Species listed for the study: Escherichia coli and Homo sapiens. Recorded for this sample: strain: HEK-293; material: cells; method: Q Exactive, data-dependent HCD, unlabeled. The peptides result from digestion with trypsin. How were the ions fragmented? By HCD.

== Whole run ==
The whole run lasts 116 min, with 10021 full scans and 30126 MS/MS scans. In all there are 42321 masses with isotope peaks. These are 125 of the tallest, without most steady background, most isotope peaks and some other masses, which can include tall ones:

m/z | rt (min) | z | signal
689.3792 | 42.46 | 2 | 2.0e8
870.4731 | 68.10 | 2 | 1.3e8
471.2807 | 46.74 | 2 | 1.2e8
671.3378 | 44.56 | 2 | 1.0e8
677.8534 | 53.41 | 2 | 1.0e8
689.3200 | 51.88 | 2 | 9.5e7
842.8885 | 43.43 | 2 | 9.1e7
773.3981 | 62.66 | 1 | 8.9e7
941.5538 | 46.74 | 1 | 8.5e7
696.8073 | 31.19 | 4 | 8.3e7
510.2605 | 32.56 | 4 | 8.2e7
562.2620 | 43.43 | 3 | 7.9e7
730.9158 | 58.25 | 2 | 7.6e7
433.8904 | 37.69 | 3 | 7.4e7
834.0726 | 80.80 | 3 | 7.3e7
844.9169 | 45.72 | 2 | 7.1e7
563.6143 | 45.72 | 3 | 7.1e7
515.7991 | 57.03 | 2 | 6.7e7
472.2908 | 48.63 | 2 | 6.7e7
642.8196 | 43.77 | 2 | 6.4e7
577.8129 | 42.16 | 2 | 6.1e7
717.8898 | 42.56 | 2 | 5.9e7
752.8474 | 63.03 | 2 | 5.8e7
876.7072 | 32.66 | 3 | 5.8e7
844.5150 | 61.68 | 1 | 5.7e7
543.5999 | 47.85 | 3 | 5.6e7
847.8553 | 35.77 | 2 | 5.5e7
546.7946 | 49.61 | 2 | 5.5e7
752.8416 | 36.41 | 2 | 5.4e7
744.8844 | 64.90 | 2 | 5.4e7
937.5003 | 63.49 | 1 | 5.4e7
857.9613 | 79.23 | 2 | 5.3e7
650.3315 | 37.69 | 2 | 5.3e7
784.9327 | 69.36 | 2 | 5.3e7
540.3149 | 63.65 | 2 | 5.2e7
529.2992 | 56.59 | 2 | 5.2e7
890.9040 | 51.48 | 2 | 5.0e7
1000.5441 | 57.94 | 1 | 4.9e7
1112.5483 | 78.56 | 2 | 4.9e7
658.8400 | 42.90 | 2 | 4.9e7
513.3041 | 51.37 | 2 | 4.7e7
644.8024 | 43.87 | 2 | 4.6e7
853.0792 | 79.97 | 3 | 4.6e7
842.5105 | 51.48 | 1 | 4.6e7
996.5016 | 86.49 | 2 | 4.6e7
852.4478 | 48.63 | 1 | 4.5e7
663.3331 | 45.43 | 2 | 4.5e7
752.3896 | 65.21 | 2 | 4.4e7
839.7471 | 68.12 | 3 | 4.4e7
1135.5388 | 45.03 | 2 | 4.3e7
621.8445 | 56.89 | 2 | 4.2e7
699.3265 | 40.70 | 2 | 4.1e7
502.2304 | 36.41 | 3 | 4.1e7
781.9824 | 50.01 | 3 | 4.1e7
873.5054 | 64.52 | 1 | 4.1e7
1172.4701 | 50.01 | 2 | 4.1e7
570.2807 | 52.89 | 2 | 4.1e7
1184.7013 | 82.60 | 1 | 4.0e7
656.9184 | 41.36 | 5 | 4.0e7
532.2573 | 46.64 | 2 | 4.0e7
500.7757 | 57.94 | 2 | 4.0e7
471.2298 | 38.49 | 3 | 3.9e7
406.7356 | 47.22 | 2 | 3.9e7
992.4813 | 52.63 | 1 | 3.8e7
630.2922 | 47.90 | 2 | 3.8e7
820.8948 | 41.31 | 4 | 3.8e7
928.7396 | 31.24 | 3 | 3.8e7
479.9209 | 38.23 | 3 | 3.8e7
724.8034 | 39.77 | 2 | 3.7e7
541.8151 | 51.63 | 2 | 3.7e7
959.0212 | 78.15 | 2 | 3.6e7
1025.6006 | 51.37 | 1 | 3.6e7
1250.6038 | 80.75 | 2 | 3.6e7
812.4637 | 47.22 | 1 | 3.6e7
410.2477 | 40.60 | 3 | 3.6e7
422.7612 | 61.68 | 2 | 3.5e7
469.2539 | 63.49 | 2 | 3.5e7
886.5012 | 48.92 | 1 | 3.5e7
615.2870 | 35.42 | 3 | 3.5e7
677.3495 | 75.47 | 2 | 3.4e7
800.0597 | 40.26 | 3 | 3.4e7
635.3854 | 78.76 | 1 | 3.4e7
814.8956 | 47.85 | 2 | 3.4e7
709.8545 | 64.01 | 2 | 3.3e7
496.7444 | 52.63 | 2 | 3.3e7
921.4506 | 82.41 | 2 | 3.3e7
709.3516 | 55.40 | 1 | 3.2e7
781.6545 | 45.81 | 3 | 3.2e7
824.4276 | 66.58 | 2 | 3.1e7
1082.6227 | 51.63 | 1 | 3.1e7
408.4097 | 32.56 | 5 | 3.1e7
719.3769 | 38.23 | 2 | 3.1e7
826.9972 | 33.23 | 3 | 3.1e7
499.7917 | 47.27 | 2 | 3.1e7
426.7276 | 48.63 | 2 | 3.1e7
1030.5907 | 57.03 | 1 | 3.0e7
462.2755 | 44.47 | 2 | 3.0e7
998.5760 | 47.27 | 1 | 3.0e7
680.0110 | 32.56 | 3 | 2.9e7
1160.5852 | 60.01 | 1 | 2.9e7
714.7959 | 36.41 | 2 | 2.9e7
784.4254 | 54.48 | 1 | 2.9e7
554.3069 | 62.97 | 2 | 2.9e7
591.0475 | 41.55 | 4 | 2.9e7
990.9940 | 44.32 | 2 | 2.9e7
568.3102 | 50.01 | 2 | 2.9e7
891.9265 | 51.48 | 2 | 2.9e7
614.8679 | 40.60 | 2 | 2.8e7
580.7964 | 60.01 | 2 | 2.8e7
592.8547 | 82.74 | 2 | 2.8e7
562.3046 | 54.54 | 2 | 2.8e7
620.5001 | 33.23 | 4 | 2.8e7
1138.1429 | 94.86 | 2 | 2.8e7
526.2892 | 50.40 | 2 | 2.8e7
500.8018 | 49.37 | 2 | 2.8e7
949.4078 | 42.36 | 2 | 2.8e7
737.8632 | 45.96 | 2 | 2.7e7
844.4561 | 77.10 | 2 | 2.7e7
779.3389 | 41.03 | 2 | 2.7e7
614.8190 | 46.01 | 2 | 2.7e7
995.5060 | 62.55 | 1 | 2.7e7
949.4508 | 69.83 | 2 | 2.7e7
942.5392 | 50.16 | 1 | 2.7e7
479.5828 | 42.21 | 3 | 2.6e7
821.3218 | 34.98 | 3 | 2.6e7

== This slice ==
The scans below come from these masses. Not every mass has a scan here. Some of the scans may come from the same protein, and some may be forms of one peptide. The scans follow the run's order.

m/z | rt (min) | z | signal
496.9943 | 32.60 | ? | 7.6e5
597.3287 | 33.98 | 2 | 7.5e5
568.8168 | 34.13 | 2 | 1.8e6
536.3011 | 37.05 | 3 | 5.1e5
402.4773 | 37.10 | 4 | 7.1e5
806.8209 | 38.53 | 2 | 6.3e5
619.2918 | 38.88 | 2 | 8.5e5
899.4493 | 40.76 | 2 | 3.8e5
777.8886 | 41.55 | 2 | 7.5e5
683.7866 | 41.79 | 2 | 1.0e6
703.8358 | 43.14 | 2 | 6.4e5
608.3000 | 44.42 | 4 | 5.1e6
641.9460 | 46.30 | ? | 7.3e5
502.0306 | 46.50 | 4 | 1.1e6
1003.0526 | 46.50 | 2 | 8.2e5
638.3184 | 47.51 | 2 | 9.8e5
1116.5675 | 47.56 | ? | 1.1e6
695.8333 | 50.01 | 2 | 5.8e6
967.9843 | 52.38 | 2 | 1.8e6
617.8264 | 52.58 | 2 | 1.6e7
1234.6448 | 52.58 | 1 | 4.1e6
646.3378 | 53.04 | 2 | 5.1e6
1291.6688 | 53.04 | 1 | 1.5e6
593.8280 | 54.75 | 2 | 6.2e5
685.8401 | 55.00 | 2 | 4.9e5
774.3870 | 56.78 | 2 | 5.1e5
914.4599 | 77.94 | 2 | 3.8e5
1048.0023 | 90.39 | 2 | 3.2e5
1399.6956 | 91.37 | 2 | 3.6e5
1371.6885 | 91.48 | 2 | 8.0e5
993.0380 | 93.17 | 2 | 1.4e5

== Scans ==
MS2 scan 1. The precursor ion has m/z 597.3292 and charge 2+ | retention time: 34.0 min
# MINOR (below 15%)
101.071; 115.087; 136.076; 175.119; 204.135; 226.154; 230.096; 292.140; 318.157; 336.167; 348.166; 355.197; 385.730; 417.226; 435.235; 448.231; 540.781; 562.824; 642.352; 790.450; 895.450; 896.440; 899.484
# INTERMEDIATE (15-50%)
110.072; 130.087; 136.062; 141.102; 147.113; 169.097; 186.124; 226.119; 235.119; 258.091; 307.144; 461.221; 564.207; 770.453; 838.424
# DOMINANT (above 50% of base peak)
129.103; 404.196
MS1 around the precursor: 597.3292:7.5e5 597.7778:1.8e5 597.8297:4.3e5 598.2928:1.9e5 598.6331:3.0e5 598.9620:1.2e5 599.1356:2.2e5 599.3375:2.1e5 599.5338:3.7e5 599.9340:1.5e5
Putative peptide: IGKPH[Carbamidomethyl]TVPC[Carbamidomethyl]K - weak or IGK[Carbamidomethyl]PHTVPC[Carbamidomethyl]K - very weak
The fragments leave the site open.
Protein: Small ribosomal subunit protein uS5 (RPS2, P15880, Homo sapiens), if the peptide is right
Interpreted peaks (best match):
  129.103 y1-H2O
  404.196 y3
  110.072 imm H
  130.087 y1-NH3
  307.144 y2
  147.113 y1
  895.450 y7
  448.231 y7 2+
  790.450 b7
  540.781 y9 2+

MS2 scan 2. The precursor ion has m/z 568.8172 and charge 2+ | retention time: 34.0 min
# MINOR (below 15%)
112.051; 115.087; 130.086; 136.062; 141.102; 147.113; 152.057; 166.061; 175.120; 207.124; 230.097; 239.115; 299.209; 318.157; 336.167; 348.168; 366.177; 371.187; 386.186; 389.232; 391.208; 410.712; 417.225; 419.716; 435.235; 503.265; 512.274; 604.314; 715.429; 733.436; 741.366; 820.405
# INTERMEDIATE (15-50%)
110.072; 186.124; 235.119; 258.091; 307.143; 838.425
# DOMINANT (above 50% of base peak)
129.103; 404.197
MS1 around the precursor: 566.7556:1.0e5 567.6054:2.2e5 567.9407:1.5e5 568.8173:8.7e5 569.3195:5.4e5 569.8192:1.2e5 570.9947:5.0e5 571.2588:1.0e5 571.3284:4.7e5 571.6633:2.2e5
Putative peptide: IGKPHTVPC[Carbamidomethyl]K - very strong
Protein: Small ribosomal subunit protein uS5 (RPS2, P15880, Homo sapiens)
Interpreted peaks:
  129.103 y1-H2O
  404.197 y3
  838.425 y7
  307.143 y2
  110.072 imm H
  435.235 PHTV internal
  147.113 y1
  130.086 y1-NH3
  419.716 y7 2+
  733.436 b7
  604.314 y5
  503.265 y4
  318.157 PHT-H2O internal
  336.167 PHT internal
  371.187 y6 2+
  410.712 y7-H2O 2+
  386.186 y3-H2O
  741.366 y6
  715.429 b7-H2O
  512.274 y9 2+
  299.209 b3

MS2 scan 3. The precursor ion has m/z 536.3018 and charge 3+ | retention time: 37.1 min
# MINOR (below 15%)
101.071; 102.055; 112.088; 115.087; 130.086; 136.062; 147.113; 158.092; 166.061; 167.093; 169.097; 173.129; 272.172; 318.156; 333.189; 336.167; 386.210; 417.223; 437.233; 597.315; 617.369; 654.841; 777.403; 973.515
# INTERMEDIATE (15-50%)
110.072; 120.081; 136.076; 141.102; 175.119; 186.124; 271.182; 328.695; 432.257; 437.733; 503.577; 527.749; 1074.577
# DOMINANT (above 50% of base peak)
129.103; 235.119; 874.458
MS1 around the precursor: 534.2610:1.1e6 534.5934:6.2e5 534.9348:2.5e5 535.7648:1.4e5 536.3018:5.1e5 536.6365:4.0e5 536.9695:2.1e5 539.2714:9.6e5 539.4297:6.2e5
Relative to scan 2, the neutral mass is about 470.26 Da heavier. Moved by the same mass: that scan's y1 to 617.369 (y5 here), y2 to 777.403 (y6 here), y3 to 874.458 (y7 here), y4 to 973.515 (y8 here), y5 to 1074.577 (y9 here).
Putative peptide: IGKPHTVPC[Carbamidomethyl]K[Carbamidomethyl]VTGR - strong
Protein: Small ribosomal subunit protein uS5 (RPS2, P15880, Homo sapiens)
Interpreted peaks:
  874.458 y7
  110.072 imm H
  175.119 y1
  437.733 y7 2+
  1074.577 y9
  432.257 y4
  141.102 b3-H2O 2+
  158.092 y1-NH3
  333.189 y3
  654.841 y11 2+
  617.369 y5
  973.515 y8
  112.088 imm R-NH3
  777.403 y6
  318.156 PHT-H2O internal
  597.315 y10-H2O 2+
  336.167 PHT internal

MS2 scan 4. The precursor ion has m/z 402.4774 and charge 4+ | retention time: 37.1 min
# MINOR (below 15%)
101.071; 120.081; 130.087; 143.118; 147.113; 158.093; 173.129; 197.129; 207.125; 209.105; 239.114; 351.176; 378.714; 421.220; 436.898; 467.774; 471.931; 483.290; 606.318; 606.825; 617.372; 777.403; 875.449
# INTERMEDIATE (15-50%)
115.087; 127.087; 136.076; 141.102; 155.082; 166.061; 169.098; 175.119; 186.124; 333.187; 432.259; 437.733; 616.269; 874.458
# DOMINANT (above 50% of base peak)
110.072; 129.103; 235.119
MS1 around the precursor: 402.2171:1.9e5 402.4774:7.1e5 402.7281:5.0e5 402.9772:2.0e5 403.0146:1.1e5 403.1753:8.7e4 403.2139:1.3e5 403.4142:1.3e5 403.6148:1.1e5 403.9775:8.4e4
Same neutral mass as scan 3, in a different charge state and at about the same time. Recurring here: scan 3's y1, y3, y4, y5, y6, y7 and y7 2+.
Putative peptide: IGKPHTVPC[Carbamidomethyl]K[Carbamidomethyl]VTGR - strong
Protein: Small ribosomal subunit protein uS5 (RPS2, P15880, Homo sapiens)
Interpreted peaks:
  110.072 imm H
  235.119 PH internal
  175.119 y1
  437.733 y7 2+
  874.458 y7
  333.187 y3
  432.259 y4
  141.102 b3-H2O 2+
  186.124 GK internal
  617.372 y5
  197.129 VP internal
  436.898 y11 3+
  158.093 y1-NH3
  606.825 y10 2+ isotope
  606.318 y10 2+
  207.125 PH-CO internal
  239.114 HT internal
  143.118 a2
  777.403 y6

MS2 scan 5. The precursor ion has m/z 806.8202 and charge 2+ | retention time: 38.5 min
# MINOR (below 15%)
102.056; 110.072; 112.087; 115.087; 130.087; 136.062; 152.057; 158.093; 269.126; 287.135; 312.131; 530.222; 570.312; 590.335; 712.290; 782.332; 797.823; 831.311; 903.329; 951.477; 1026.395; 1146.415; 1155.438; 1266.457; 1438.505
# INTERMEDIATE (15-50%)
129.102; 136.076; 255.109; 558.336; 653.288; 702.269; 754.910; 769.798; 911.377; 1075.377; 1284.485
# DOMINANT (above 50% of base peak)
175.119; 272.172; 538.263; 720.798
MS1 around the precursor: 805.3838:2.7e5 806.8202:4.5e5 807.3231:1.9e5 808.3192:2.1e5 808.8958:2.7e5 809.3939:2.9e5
Putative peptide: [Carbamidomethyl]-DREEDEEDAYER - moderate or D[Carbamidomethyl]REEDEEDAYER - very weak
The fragments leave the site open.
Protein: RNA-binding protein 25 (RBM25, P49756, Homo sapiens)
Interpreted peaks (best match):
  720.798 y11 2+
  175.119 y1
  538.263 y4
  1075.377 b8
  702.269 b5
  136.076 imm Y
  911.377 y7
  1284.485 y10
  653.288 y5
  1146.415 b9
  782.332 y6
  312.131 b2-NH3
  1026.395 y8
  112.087 imm R-NH3
  102.056 imm E
  797.823 parent-H2O 2+
  158.093 y1-NH3
  1155.438 y9
  831.311 b6
  287.135 y2-NH3
  530.222 REED internal
  712.290 y11-NH3 2+

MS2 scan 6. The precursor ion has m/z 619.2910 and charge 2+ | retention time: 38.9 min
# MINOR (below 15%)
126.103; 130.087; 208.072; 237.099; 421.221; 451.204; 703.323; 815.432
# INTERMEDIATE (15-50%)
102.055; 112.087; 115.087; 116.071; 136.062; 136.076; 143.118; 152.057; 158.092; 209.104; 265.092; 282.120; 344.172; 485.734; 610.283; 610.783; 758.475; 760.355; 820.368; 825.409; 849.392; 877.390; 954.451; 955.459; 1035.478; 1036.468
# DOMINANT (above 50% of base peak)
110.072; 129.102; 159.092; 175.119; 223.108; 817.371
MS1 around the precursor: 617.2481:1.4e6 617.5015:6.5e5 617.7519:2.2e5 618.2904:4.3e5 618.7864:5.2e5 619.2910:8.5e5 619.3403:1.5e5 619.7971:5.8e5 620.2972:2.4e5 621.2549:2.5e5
Putative peptide: SYR[Methyl]GGGGGGGGWR - strong
Protein: Transformer-2 protein homolog beta (TRA2B, P62995, Homo sapiens)
Interpreted peaks:
  817.371 y10
  175.119 y1
  223.108 a2
  159.092 imm W
  877.390 b11
  485.734 y11-NH3 2+
  136.076 imm Y
  158.092 y1-NH3
  610.783 parent-NH3 2+
  112.087 imm R-NH3
  760.355 y9
  849.392 a11
  820.368 b10
  610.283 parent-H2O 2+
  344.172 y2-NH3
  421.221 b3
  703.323 y8

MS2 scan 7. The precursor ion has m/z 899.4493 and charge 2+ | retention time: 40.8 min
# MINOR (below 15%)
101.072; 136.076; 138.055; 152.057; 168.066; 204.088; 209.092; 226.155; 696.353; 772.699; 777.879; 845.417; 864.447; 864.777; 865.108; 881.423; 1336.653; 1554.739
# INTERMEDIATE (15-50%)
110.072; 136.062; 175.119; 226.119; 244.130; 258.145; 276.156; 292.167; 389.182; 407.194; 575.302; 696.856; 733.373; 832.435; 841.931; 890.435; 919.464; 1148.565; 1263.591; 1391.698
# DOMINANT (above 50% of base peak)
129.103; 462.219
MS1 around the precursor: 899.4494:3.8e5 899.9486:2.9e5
Putative peptide: DKYKDTQSVSAIGEEK - very strong
Protein: RNA-binding protein 28 (RBM28, Q9NW13, Homo sapiens)
Interpreted peaks:
  129.103 y1-H2O
  462.219 y4
  733.373 y7
  407.194 b3
  258.145 y2-H2O
  919.464 y9
  276.156 y2
  226.119 b2-H2O
  575.302 y5
  1263.591 y12
  244.130 b2
  890.435 parent-H2O 2+
  841.931 y15 2+
  389.182 b3-H2O
  1148.565 y11
  292.167 KY internal
  696.856 y13 2+ isotope
  1391.698 y13
  832.435 y8
  696.353 y13 2+
  1336.653 b12
  777.879 y14 2+
  136.076 imm Y
  101.072 imm Q
  1554.739 y14

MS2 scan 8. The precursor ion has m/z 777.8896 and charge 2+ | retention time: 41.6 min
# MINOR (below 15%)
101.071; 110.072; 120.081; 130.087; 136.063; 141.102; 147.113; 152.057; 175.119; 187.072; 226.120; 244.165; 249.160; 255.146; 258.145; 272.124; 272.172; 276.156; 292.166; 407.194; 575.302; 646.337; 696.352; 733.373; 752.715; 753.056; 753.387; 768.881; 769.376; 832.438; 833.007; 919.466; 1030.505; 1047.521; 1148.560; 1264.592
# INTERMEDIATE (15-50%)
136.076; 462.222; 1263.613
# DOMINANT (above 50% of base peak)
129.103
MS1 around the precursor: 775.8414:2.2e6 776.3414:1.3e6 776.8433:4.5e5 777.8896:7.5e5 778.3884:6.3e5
Against scan 7, this peptide measures about 243.12 Da lighter. The peaks in common include scan 7's y4, y5, y7, y8, y9, y11, y12 and y13 2+.
Putative peptide: YKDTQSVSAIGEEK - very strong
Protein: RNA-binding protein 28 (RBM28, Q9NW13, Homo sapiens)
Interpreted peaks:
  129.103 y1-H2O
  136.076 imm Y
  462.222 y4
  1263.613 y12
  733.373 y7
  292.166 b2
  147.113 y1
  696.352 y13 2+
  258.145 y2-H2O
  919.466 y9
  1148.560 y11
  407.194 b3
  276.156 y2
  130.087 y1-NH3
  575.302 y5
  646.337 y6
  101.071 imm Q
  832.438 y8
  769.376 parent-NH3 2+
  768.881 parent-H2O 2+
  187.072 GE internal
  1047.521 y10
  1030.505 y10-NH3

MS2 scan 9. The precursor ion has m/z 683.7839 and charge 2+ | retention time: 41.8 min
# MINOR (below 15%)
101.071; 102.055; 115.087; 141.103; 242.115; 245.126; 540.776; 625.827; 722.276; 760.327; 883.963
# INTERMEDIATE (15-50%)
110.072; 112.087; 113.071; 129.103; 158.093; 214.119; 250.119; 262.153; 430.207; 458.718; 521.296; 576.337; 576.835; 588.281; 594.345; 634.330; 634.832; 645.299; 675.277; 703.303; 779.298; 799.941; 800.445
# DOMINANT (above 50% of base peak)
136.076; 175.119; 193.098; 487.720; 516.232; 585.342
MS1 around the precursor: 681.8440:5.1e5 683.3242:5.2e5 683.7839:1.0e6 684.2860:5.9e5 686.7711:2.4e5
Putative peptide: [Carbamidomethyl]-GYDDRDYYSR - weak or GYDD[Carbamidomethyl]RDYYSR - very weak
The fragments leave the site open.
Protein: Transformer-2 protein homolog beta (TRA2B, P62995, Homo sapiens), if the peptide is right
Interpreted peaks (best match):
  136.076 imm Y
  175.119 y1
  487.720 y7 2+
  430.207 y6 2+
  250.119 a2
  112.087 imm R-NH3
  675.277 parent-NH3 2+
  779.298 b6
  158.093 y1-NH3
  588.281 y4
  703.303 y5
  262.153 y2
  245.126 y2-NH3

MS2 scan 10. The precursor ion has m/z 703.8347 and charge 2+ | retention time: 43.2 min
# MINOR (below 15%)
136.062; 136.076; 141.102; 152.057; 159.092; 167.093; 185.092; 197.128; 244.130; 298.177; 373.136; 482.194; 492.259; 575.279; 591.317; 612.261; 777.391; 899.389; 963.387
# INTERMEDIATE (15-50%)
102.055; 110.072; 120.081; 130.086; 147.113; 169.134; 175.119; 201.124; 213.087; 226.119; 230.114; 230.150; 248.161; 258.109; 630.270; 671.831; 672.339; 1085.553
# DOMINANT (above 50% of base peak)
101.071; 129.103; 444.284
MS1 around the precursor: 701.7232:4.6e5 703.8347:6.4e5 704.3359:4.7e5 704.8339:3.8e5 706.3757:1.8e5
Putative peptide: [Carbamidomethyl]-AEDKEWM[Oxidation]PVTK - moderate
Protein: Small ribosomal subunit protein uS5 (RPS2, P15880, Homo sapiens), if the peptide is right
Interpreted peaks:
  129.103 y1-H2O
  101.071 a1
  444.284 y4
  230.114 a2
  248.161 y2
  147.113 y1
  258.109 b2
  130.086 y1-NH3
  169.134 PV-CO internal
  671.831 parent-CH4SO 2+
  102.055 imm E
  230.150 y2-H2O
  630.270 b5
  201.124 VT internal
  777.391 y6
  899.389 b7-CH4SO
  244.130 DK internal
  373.136 b3
  197.128 PV internal
  298.177 PVT internal
  612.261 b5-H2O
  482.194 b7 2+
  591.317 y5
  159.092 imm W
  963.387 b7
  575.279 y9 2+

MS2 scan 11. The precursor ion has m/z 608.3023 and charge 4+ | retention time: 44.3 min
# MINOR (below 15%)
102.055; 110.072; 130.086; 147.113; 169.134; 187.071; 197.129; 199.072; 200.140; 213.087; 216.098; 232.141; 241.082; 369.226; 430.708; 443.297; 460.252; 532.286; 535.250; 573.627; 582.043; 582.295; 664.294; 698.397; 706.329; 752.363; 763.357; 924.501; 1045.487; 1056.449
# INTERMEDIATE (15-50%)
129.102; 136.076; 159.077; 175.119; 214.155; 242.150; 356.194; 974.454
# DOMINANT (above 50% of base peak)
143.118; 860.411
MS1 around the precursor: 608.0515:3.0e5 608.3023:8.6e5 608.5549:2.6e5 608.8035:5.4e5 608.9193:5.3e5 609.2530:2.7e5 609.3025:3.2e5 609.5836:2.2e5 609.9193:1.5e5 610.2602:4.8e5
Putative peptide: NEEEESTSQIERPLSQEPAKK isolated at M+1 - weak
Protein: RNA-binding protein 34 (RBM34, P42696, Homo sapiens), if the peptide is right
Interpreted peaks:
  129.102 y1-H2O
  102.055 imm E
  147.113 y1
  216.098 a2
  443.297 y4
  130.086 y1-NH3
  698.397 y12 2+

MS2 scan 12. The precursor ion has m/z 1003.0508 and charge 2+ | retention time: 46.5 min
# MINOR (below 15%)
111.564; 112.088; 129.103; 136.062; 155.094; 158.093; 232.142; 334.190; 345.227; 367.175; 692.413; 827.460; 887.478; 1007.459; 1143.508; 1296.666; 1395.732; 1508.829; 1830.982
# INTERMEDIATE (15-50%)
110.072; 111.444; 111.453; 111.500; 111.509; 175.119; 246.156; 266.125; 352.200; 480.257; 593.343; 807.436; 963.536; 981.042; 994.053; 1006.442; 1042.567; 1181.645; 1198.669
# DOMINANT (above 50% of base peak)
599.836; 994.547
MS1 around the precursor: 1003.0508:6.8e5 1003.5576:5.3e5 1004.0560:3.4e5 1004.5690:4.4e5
Putative peptide: ITHQIVDRPGQQTSVIGR - very strong
Protein: Pescadillo homolog (PES1, O00541, Homo sapiens)
Interpreted peaks:
  599.836 y11 2+
  994.547 parent-NH3 2+
  1042.567 y10
  807.436 b7
  110.072 imm H
  175.119 y1
  1198.669 y11
  480.257 b4
  994.053 parent-H2O 2+
  266.125 HQ internal
  593.343 b5
  352.200 b3
  1181.645 y11-NH3
  963.536 b8
  887.478 b16 2+
  1296.666 y12-NH3
  1395.732 y13-NH3
  112.088 imm R-NH3
  692.413 b6
  334.190 b3-H2O
  367.175 THQ internal
  1508.829 y14-NH3
  232.142 y2
  345.227 y3
  158.093 y1-NH3
  827.460 y15 2+
  1830.982 b17

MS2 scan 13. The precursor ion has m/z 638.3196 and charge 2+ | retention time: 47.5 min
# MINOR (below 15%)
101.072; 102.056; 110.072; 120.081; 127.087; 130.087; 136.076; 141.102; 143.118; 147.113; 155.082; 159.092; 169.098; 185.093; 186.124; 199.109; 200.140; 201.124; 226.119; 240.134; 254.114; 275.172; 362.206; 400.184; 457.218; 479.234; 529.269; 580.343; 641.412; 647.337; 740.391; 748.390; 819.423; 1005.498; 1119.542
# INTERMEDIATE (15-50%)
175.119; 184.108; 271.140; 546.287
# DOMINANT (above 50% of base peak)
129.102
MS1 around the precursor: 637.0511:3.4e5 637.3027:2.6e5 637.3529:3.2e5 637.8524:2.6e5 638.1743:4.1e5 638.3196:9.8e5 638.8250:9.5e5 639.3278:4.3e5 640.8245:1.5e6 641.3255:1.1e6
Putative peptide: [Carbamidomethyl]-VNWATTPSSQK - strong
Protein: Nucleolysin TIAR (TIAL1, Q01085, Homo sapiens) (or a close relative)
Interpreted peaks:
  129.102 a1
  546.287 y5
  271.140 b2
  748.390 y7
  819.423 y8
  1005.498 y9
  147.113 y1
  130.087 y1-NH3
  159.092 imm W
  101.072 imm Q
  185.093 PS internal
  457.218 b3
  199.109 TP internal
  1119.542 y10
  362.206 y3
  647.337 y6
  254.114 b2-NH3
  400.184 PSSQ internal
  529.269 y5-NH3
  275.172 y2

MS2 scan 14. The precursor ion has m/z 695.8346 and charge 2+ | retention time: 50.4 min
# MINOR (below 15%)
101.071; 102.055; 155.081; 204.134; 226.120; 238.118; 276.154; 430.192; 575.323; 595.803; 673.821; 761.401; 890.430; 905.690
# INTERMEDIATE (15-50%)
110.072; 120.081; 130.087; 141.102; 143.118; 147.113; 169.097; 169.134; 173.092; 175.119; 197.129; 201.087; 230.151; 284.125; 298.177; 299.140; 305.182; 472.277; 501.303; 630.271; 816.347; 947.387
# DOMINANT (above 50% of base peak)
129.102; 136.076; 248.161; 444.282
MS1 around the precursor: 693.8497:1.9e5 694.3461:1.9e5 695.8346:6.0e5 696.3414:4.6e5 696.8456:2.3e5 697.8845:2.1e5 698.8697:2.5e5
Putative peptide: AEDK[Carbamidomethyl]EWMPVTK - weak or AED[Carbamidomethyl]KEWMPVTK - very weak
The fragments leave the site open.
Protein: Small ribosomal subunit protein uS5 (RPS2, P15880, Homo sapiens), if the peptide is right
Interpreted peaks (best match):
  129.102 y1-H2O
  444.282 y4
  248.161 y2
  147.113 y1
  130.087 y1-NH3
  630.271 b5
  947.387 b7
  298.177 PVT internal
  173.092 a2
  230.151 y2-H2O
  816.347 b6
  201.087 b2
  890.430 y7
  575.323 y5
  430.192 EDK[Carbamidomethyl] internal
  761.401 y6
  102.055 imm E
  595.803 y9 2+

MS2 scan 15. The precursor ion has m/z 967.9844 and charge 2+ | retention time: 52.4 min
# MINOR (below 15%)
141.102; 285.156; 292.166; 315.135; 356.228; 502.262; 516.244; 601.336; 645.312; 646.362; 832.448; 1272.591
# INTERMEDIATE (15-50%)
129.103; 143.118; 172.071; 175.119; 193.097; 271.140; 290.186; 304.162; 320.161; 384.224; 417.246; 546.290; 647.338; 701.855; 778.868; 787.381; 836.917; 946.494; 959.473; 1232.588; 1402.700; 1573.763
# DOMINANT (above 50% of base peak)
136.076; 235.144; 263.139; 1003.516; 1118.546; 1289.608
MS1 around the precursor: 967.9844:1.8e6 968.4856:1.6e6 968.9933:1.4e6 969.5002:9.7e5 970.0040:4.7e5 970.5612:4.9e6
Putative peptide: VYVGNLGNNGNK[Carboxymethyl]TELER - weak
Protein: Serine/arginine-rich splicing factor 3 (SRSF3, P84103, Homo sapiens), if the peptide is right
Interpreted peaks:
  235.144 a2
  263.139 b2
  1289.608 y11
  136.076 imm Y
  1118.546 y9
  175.119 y1
  1232.588 y10
  647.338 y5
  320.161 YVG internal
  271.140 VGN internal
  417.246 y3
  836.917 y15 2+
  959.473 parent-NH3 2+
  787.381 y14 2+
  304.162 y2
  1573.763 y14
  1402.700 y12
  546.290 y4
  172.071 GN internal
  384.224 VGNL internal
  701.855 y12 2+
  778.868 y14-NH3 2+
  516.244 b5-NH3
  1272.591 y11-NH3
  285.156 GNL internal
  645.312 y11 2+
  646.362 b6

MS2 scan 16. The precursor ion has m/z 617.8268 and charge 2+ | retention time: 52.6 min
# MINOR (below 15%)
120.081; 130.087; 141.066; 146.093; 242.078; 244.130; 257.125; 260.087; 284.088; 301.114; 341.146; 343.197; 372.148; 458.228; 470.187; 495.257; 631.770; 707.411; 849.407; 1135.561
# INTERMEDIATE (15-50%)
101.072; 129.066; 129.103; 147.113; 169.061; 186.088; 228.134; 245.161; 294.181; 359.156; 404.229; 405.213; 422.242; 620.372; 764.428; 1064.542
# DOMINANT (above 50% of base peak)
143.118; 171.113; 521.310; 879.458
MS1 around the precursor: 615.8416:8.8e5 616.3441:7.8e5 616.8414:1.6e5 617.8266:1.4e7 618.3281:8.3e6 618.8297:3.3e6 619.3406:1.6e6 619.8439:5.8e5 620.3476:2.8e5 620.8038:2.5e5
Putative peptide: VAGQDGSVVQFK - very strong
Protein: Small ubiquitin-related modifier 2 (SUMO2, P61956, Homo sapiens) (or a close relative)
Interpreted peaks:
  143.118 a2
  171.113 b2
  879.458 y8
  521.310 y4
  294.181 y2
  764.428 y7
  422.242 y3
  405.213 y3-NH3
  1064.542 y10
  186.088 GQ internal
  129.066 AG internal
  101.072 imm Q
  228.134 b3
  147.113 y1
  404.229 y3-H2O
  129.103 y1-H2O
  620.372 y5
  359.156 DGSV internal
  130.087 y1-NH3
  1135.561 y11
  343.197 GSVV internal
  301.114 GQD internal
  120.081 imm F
  707.411 y6
  257.125 AGQ internal
  242.078 DGS-H2O internal
  495.257 y9-H2O 2+
  244.130 GSV internal
  260.087 DGS internal

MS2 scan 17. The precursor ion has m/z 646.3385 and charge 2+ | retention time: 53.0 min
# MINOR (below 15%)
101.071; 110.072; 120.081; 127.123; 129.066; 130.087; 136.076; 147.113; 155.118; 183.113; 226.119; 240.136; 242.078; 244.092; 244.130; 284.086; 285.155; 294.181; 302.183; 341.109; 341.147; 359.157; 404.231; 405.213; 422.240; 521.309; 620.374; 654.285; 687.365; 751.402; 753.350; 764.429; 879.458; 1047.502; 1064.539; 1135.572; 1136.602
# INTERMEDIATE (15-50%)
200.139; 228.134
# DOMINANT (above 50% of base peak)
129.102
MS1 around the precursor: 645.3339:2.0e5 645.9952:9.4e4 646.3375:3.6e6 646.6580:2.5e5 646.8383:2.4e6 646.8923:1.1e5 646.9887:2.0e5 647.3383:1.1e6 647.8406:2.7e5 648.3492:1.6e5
Relative to scan 16, the neutral mass is about 57.02 Da heavier. Recurring here: scan 16's y2, y3, y4, y5, y7, y8, y10 and y11. Shifted by that mass: scan 16's b2 to 228.134, b3 to 285.155.
Putative peptide: [Carbamidomethyl]-VAGQDGSVVQFK - strong
Protein: Small ubiquitin-related modifier 2 (SUMO2, P61956, Homo sapiens) (or a close relative)
Interpreted peaks:
  129.102 a1
  200.139 a2
  228.134 b2
  1064.539 y10
  521.309 y4
  294.181 y2
  764.429 y7
  405.213 y3-NH3
  422.240 y3
  879.458 y8
  1135.572 y11
  404.231 y3-H2O
  147.113 y1
  285.155 b3
  101.071 imm Q
  130.087 y1-NH3
  120.081 imm F
  620.374 y5
  1047.502 y10-NH3
  753.350 b8-H2O
  359.157 DGSV internal
  244.130 GSV internal
  129.066 AG internal
  654.285 b7-H2O
  226.119 GSV-H2O internal
  244.092 QD internal

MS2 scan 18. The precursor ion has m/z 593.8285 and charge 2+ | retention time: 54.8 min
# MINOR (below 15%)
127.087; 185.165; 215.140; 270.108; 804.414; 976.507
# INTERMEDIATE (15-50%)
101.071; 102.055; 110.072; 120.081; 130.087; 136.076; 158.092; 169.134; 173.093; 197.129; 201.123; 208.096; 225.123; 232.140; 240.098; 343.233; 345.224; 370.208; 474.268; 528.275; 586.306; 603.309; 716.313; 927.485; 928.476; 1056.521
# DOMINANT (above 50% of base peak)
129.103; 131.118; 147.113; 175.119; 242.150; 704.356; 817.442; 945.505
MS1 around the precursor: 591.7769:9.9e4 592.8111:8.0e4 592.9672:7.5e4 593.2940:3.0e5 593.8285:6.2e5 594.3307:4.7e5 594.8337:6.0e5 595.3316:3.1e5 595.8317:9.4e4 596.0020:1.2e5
Putative peptide: IQQLTEEIGR - very strong
Protein: Nucleoprotein TPR (TPR, P12270, Homo sapiens)
Interpreted peaks:
  945.505 y8
  242.150 b2
  817.442 y7
  704.356 y6
  175.119 y1
  928.476 y8-NH3
  474.268 y4
  345.224 y3
  197.129 LT-H2O internal
  370.208 b3
  232.140 y2
  603.309 y5
  101.071 imm Q
  102.055 imm E
  225.123 b2-NH3
  528.275 y9-H2O 2+
  158.092 y1-NH3
  927.485 y8-H2O
  215.140 LT internal

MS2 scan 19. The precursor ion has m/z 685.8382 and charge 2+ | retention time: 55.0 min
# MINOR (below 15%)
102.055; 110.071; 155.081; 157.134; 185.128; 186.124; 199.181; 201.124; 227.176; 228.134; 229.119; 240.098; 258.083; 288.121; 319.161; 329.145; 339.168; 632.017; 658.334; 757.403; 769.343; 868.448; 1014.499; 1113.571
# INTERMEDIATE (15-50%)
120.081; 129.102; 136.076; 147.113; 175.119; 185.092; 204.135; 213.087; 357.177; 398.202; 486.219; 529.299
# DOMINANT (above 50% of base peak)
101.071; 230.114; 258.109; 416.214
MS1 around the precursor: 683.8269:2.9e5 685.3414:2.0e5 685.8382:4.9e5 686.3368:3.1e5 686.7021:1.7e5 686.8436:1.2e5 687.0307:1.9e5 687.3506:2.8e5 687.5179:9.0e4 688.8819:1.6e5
Putative peptide: [Carbamidomethyl]-AEVEQVELPDGK - moderate or AE[Carbamidomethyl]VEQVELPDGK - very weak
The fragments leave the site open.
Protein: RNA-binding protein 28 (RBM28, Q9NW13, Homo sapiens), if the peptide is right
Interpreted peaks (best match):
  416.214 y4
  258.109 b2
  101.071 a1
  230.114 a2
  204.135 y2
  357.177 b3
  129.102 y1-H2O
  529.299 y5
  213.087 PD internal
  147.113 y1
  398.202 y4-H2O
  185.092 PD-CO internal
  486.219 b4
  658.334 y6
  201.124 EV-CO internal
  1113.571 y10
  229.119 EV internal
  757.403 y7
  186.124 y2-H2O
  339.168 b3-H2O
  240.098 b2-H2O
  319.161 y3
  868.448 y8-NH3
  102.055 imm E
  228.134 QV internal

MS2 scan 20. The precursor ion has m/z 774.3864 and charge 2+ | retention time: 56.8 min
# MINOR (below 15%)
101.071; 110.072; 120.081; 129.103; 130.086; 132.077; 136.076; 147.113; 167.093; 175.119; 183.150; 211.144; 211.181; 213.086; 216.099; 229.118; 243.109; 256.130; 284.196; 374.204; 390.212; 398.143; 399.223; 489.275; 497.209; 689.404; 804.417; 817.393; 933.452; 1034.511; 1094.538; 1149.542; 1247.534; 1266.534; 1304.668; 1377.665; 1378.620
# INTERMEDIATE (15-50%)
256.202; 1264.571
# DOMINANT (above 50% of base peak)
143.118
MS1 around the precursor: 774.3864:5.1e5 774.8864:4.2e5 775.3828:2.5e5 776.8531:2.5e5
Putative peptide: [Carbamidomethyl]-ILDDTEDTVVSQR - strong
Protein: RNA-binding protein 34 (RBM34, P42696, Homo sapiens)
Interpreted peaks:
  143.118 a1
  256.202 a2
  1264.571 y11
  175.119 y1
  1034.511 y9
  1149.542 y10
  689.404 y6
  1377.665 y12
  390.212 y3
  489.275 y4
  804.417 y7
  284.196 b2
  933.452 y8
  399.223 b3
  216.099 SQ internal
  101.071 imm Q
  1247.534 y11-NH3
  229.118 LD internal

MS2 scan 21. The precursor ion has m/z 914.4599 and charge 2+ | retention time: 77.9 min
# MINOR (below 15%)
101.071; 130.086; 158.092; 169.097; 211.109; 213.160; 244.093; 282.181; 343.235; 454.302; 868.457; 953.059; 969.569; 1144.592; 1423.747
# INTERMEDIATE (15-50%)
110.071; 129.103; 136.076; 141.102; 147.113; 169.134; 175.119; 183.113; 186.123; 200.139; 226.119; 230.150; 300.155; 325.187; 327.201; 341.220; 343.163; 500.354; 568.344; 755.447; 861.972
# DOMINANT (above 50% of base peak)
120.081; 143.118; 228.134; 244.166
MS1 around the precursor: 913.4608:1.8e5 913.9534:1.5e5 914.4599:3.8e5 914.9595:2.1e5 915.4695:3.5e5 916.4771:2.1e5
Putative peptide: INVLEDFEGENPQVPK - strong
Protein: Ephrin-A3 (EFNA3, P52797, Homo sapiens)
Interpreted peaks:
  228.134 b2
  120.081 imm F
  244.166 y2
  327.201 b3
  129.103 y1-H2O
  147.113 y1
  200.139 a2
  325.187 PQV internal
  568.344 y5
  130.086 y1-NH3
  101.071 imm Q
  343.235 y3
  868.457 y8
  211.109 b2-NH3

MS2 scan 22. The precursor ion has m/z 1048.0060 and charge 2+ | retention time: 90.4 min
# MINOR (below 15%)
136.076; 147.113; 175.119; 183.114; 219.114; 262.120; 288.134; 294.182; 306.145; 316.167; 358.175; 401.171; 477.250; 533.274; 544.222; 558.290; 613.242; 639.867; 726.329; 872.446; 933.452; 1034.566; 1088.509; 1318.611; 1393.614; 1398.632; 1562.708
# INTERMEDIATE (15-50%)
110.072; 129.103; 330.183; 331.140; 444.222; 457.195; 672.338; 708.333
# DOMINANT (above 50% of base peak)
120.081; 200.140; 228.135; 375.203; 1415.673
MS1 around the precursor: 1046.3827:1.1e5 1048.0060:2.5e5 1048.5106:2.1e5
Putative peptide: NLFASFPTEESSINYTFK - very strong
Protein: E3 SUMO-protein ligase RanBP2 (RANBP2, P49792, Homo sapiens)
Interpreted peaks:
  120.081 imm F
  1415.673 y12
  200.140 a2
  375.203 b3
  228.135 b2
  129.103 y1-H2O
  672.338 y5
  708.333 y12 2+
  457.195 PTEE internal
  219.114 FA internal
  288.134 FAS-H2O internal
  147.113 y1
  136.076 imm Y
  558.290 y4
  1088.509 y9
  294.182 y2
  358.175 b3-NH3
  872.446 y7
  1562.708 y13
  544.222 PTEES internal
  1318.611 y11
  306.145 FAS internal
  1398.632 y12-NH3
  533.274 b5

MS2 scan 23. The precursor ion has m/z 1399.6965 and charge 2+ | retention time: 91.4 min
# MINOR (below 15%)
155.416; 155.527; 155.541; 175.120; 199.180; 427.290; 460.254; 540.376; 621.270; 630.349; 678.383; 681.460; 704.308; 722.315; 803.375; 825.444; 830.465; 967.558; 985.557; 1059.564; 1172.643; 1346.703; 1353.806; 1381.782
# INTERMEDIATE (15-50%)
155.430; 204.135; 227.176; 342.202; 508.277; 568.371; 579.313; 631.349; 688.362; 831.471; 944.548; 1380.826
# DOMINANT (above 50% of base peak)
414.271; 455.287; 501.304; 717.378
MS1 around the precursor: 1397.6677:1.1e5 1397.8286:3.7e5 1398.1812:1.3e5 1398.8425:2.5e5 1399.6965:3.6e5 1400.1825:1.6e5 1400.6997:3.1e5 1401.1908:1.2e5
Putative peptide: not identified

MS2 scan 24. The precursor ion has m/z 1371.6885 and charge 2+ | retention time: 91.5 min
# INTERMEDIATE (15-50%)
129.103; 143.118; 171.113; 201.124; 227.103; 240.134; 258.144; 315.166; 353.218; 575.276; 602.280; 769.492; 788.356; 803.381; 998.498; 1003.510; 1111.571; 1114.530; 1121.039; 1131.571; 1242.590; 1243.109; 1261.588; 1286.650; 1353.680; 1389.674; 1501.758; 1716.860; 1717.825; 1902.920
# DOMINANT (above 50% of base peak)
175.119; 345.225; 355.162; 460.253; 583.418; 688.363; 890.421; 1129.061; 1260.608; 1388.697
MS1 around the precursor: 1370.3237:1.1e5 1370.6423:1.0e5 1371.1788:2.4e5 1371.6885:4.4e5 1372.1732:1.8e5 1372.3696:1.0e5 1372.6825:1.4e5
Putative peptide: GISLNPEQWSQLKEQISDIDDAVR isolated at M+1 - moderate or GISLN[Deamidated]PEQWSQLKEQISDIDDAVR - very weak
Protein: Activated RNA polymerase II transcriptional coactivator p15 (SUB1, P53999, Homo sapiens)
Interpreted peaks (best match):
  345.225 y3
  688.363 y6
  1129.061 y19 2+
  890.421 y8
  460.253 y4
  355.162 PEQ internal
  175.119 y1
  1260.608 y11
  1388.697 y12
  1131.571 y10
  1716.860 y15
  143.118 a2
  1003.510 y9
  240.134 b3-H2O
  258.144 b3
  1242.590 y11-H2O
  171.113 b2
  201.124 IS internal
  227.103 PE internal
  353.218 b4-H2O
  315.166 SLN internal
  803.381 y7
  575.276 y5
  1353.680 b12
  1114.530 y10-NH3

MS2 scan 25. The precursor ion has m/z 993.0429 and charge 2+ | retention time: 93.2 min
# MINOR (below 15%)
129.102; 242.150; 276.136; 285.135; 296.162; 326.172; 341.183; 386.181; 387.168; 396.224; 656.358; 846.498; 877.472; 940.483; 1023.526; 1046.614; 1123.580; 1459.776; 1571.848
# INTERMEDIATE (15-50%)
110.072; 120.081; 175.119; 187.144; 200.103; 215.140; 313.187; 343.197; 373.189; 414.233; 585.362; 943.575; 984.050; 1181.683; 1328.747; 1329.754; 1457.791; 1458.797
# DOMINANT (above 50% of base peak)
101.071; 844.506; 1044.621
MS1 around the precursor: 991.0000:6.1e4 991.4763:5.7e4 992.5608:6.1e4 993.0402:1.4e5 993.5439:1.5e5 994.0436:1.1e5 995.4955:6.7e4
Putative peptide: TLQALEFHTVPFQLLAR isolated at M+1 - moderate
Protein: Galectin-3-binding protein (LGALS3BP, Q08380, Homo sapiens), if the peptide is right
Interpreted peaks:
  844.506 y7
  1044.621 y9
  101.071 imm Q
  1181.683 y10
  1329.754 y11 isotope
  414.233 b4
  343.197 b3
  187.144 a2
  1458.797 y12 isotope
  1328.747 y11
  943.575 y8
  175.119 y1
  1457.791 y12
  215.140 b2
  110.072 imm H
  373.189 PFQ internal
  200.103 QA internal
  984.050 parent-NH3 2+
  120.081 imm F
  313.187 LQA internal
  656.358 b6
  285.135 FH internal
  1123.580 b10-NH3
  242.150 LQ internal
  386.181 FHT internal
  940.483 b8
  1023.526 b9-H2O
  396.224 b4-H2O
  276.136 FQ internal
  326.172 b3-NH3

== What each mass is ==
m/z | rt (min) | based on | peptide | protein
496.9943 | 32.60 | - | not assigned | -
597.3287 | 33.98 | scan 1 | IGKPH[Carbamidomethyl]TVPC[Carbamidomethyl]K (uncertain) | RPS2, if the peptide is right
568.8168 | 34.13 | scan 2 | IGKPHTVPC[Carbamidomethyl]K | RPS2
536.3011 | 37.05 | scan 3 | IGKPHTVPC[Carbamidomethyl]K[Carbamidomethyl]VTGR | RPS2
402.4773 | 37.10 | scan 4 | IGKPHTVPC[Carbamidomethyl]K[Carbamidomethyl]VTGR | RPS2
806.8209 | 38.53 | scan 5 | [Carbamidomethyl]-DREEDEEDAYER (site uncertain) | RBM25
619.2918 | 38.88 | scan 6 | SYR[Methyl]GGGGGGGGWR | TRA2B
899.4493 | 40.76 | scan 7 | DKYKDTQSVSAIGEEK | RBM28
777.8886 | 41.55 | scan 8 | YKDTQSVSAIGEEK | RBM28
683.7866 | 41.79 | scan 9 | [Carbamidomethyl]-GYDDRDYYSR (uncertain) | TRA2B, if the peptide is right
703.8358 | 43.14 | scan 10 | [Carbamidomethyl]-AEDKEWM[Oxidation]PVTK (uncertain) | RPS2, if the peptide is right
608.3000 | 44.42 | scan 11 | NEEEESTSQIERPLSQEPAKK isolated at M+1 (uncertain) | RBM34, if the peptide is right
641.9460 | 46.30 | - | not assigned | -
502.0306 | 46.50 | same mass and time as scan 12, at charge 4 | ITHQIVDRPGQQTSVIGR | PES1
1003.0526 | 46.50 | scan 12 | ITHQIVDRPGQQTSVIGR | PES1
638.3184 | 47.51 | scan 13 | [Carbamidomethyl]-VNWATTPSSQK | TIAL1 (or a close relative)
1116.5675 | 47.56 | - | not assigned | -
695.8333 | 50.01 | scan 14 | AEDK[Carbamidomethyl]EWMPVTK (uncertain) | RPS2, if the peptide is right
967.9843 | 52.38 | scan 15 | VYVGNLGNNGNK[Carboxymethyl]TELER (only a guess) | SRSF3, if the peptide is right
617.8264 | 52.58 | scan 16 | VAGQDGSVVQFK | SUMO2 (or a close relative)
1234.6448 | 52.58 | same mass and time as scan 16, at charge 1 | VAGQDGSVVQFK | SUMO2 (or a close relative)
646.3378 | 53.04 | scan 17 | [Carbamidomethyl]-VAGQDGSVVQFK | SUMO2 (or a close relative)
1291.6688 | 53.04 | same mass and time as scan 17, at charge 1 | [Carbamidomethyl]-VAGQDGSVVQFK | SUMO2 (or a close relative)
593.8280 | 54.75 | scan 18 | IQQLTEEIGR | TPR
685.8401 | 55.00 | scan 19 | [Carbamidomethyl]-AEVEQVELPDGK (uncertain) | RBM28, if the peptide is right
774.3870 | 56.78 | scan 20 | [Carbamidomethyl]-ILDDTEDTVVSQR | RBM34
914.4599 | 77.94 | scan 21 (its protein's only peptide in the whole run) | INVLEDFEGENPQVPK | EFNA3 (rests on one peptide)
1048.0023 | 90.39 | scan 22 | NLFASFPTEESSINYTFK | RANBP2
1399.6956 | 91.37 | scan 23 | not assigned | -
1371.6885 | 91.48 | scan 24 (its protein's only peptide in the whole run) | GISLNPEQWSQLKEQISDIDDAVR isolated at M+1 (modification uncertain) | SUB1 (rests on one peptide)
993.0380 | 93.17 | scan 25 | TLQALEFHTVPFQLLAR isolated at M+1 (uncertain) | LGALS3BP, if the peptide is right

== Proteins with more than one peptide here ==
- Scans 2, 3 and 4: 2 peptides of Small ribosomal subunit protein uS5 (RPS2, P15880, Homo sapiens). These scans cover residues 174-187 of its 293 residues. Scans 1, 10 and 14 may belong here too.
- Scans 7 and 8: 2 peptides of RNA-binding protein 28 (RBM28, Q9NW13, Homo sapiens). These scans cover residues 193-208 of its 759 residues. Scan 19 may belong here too.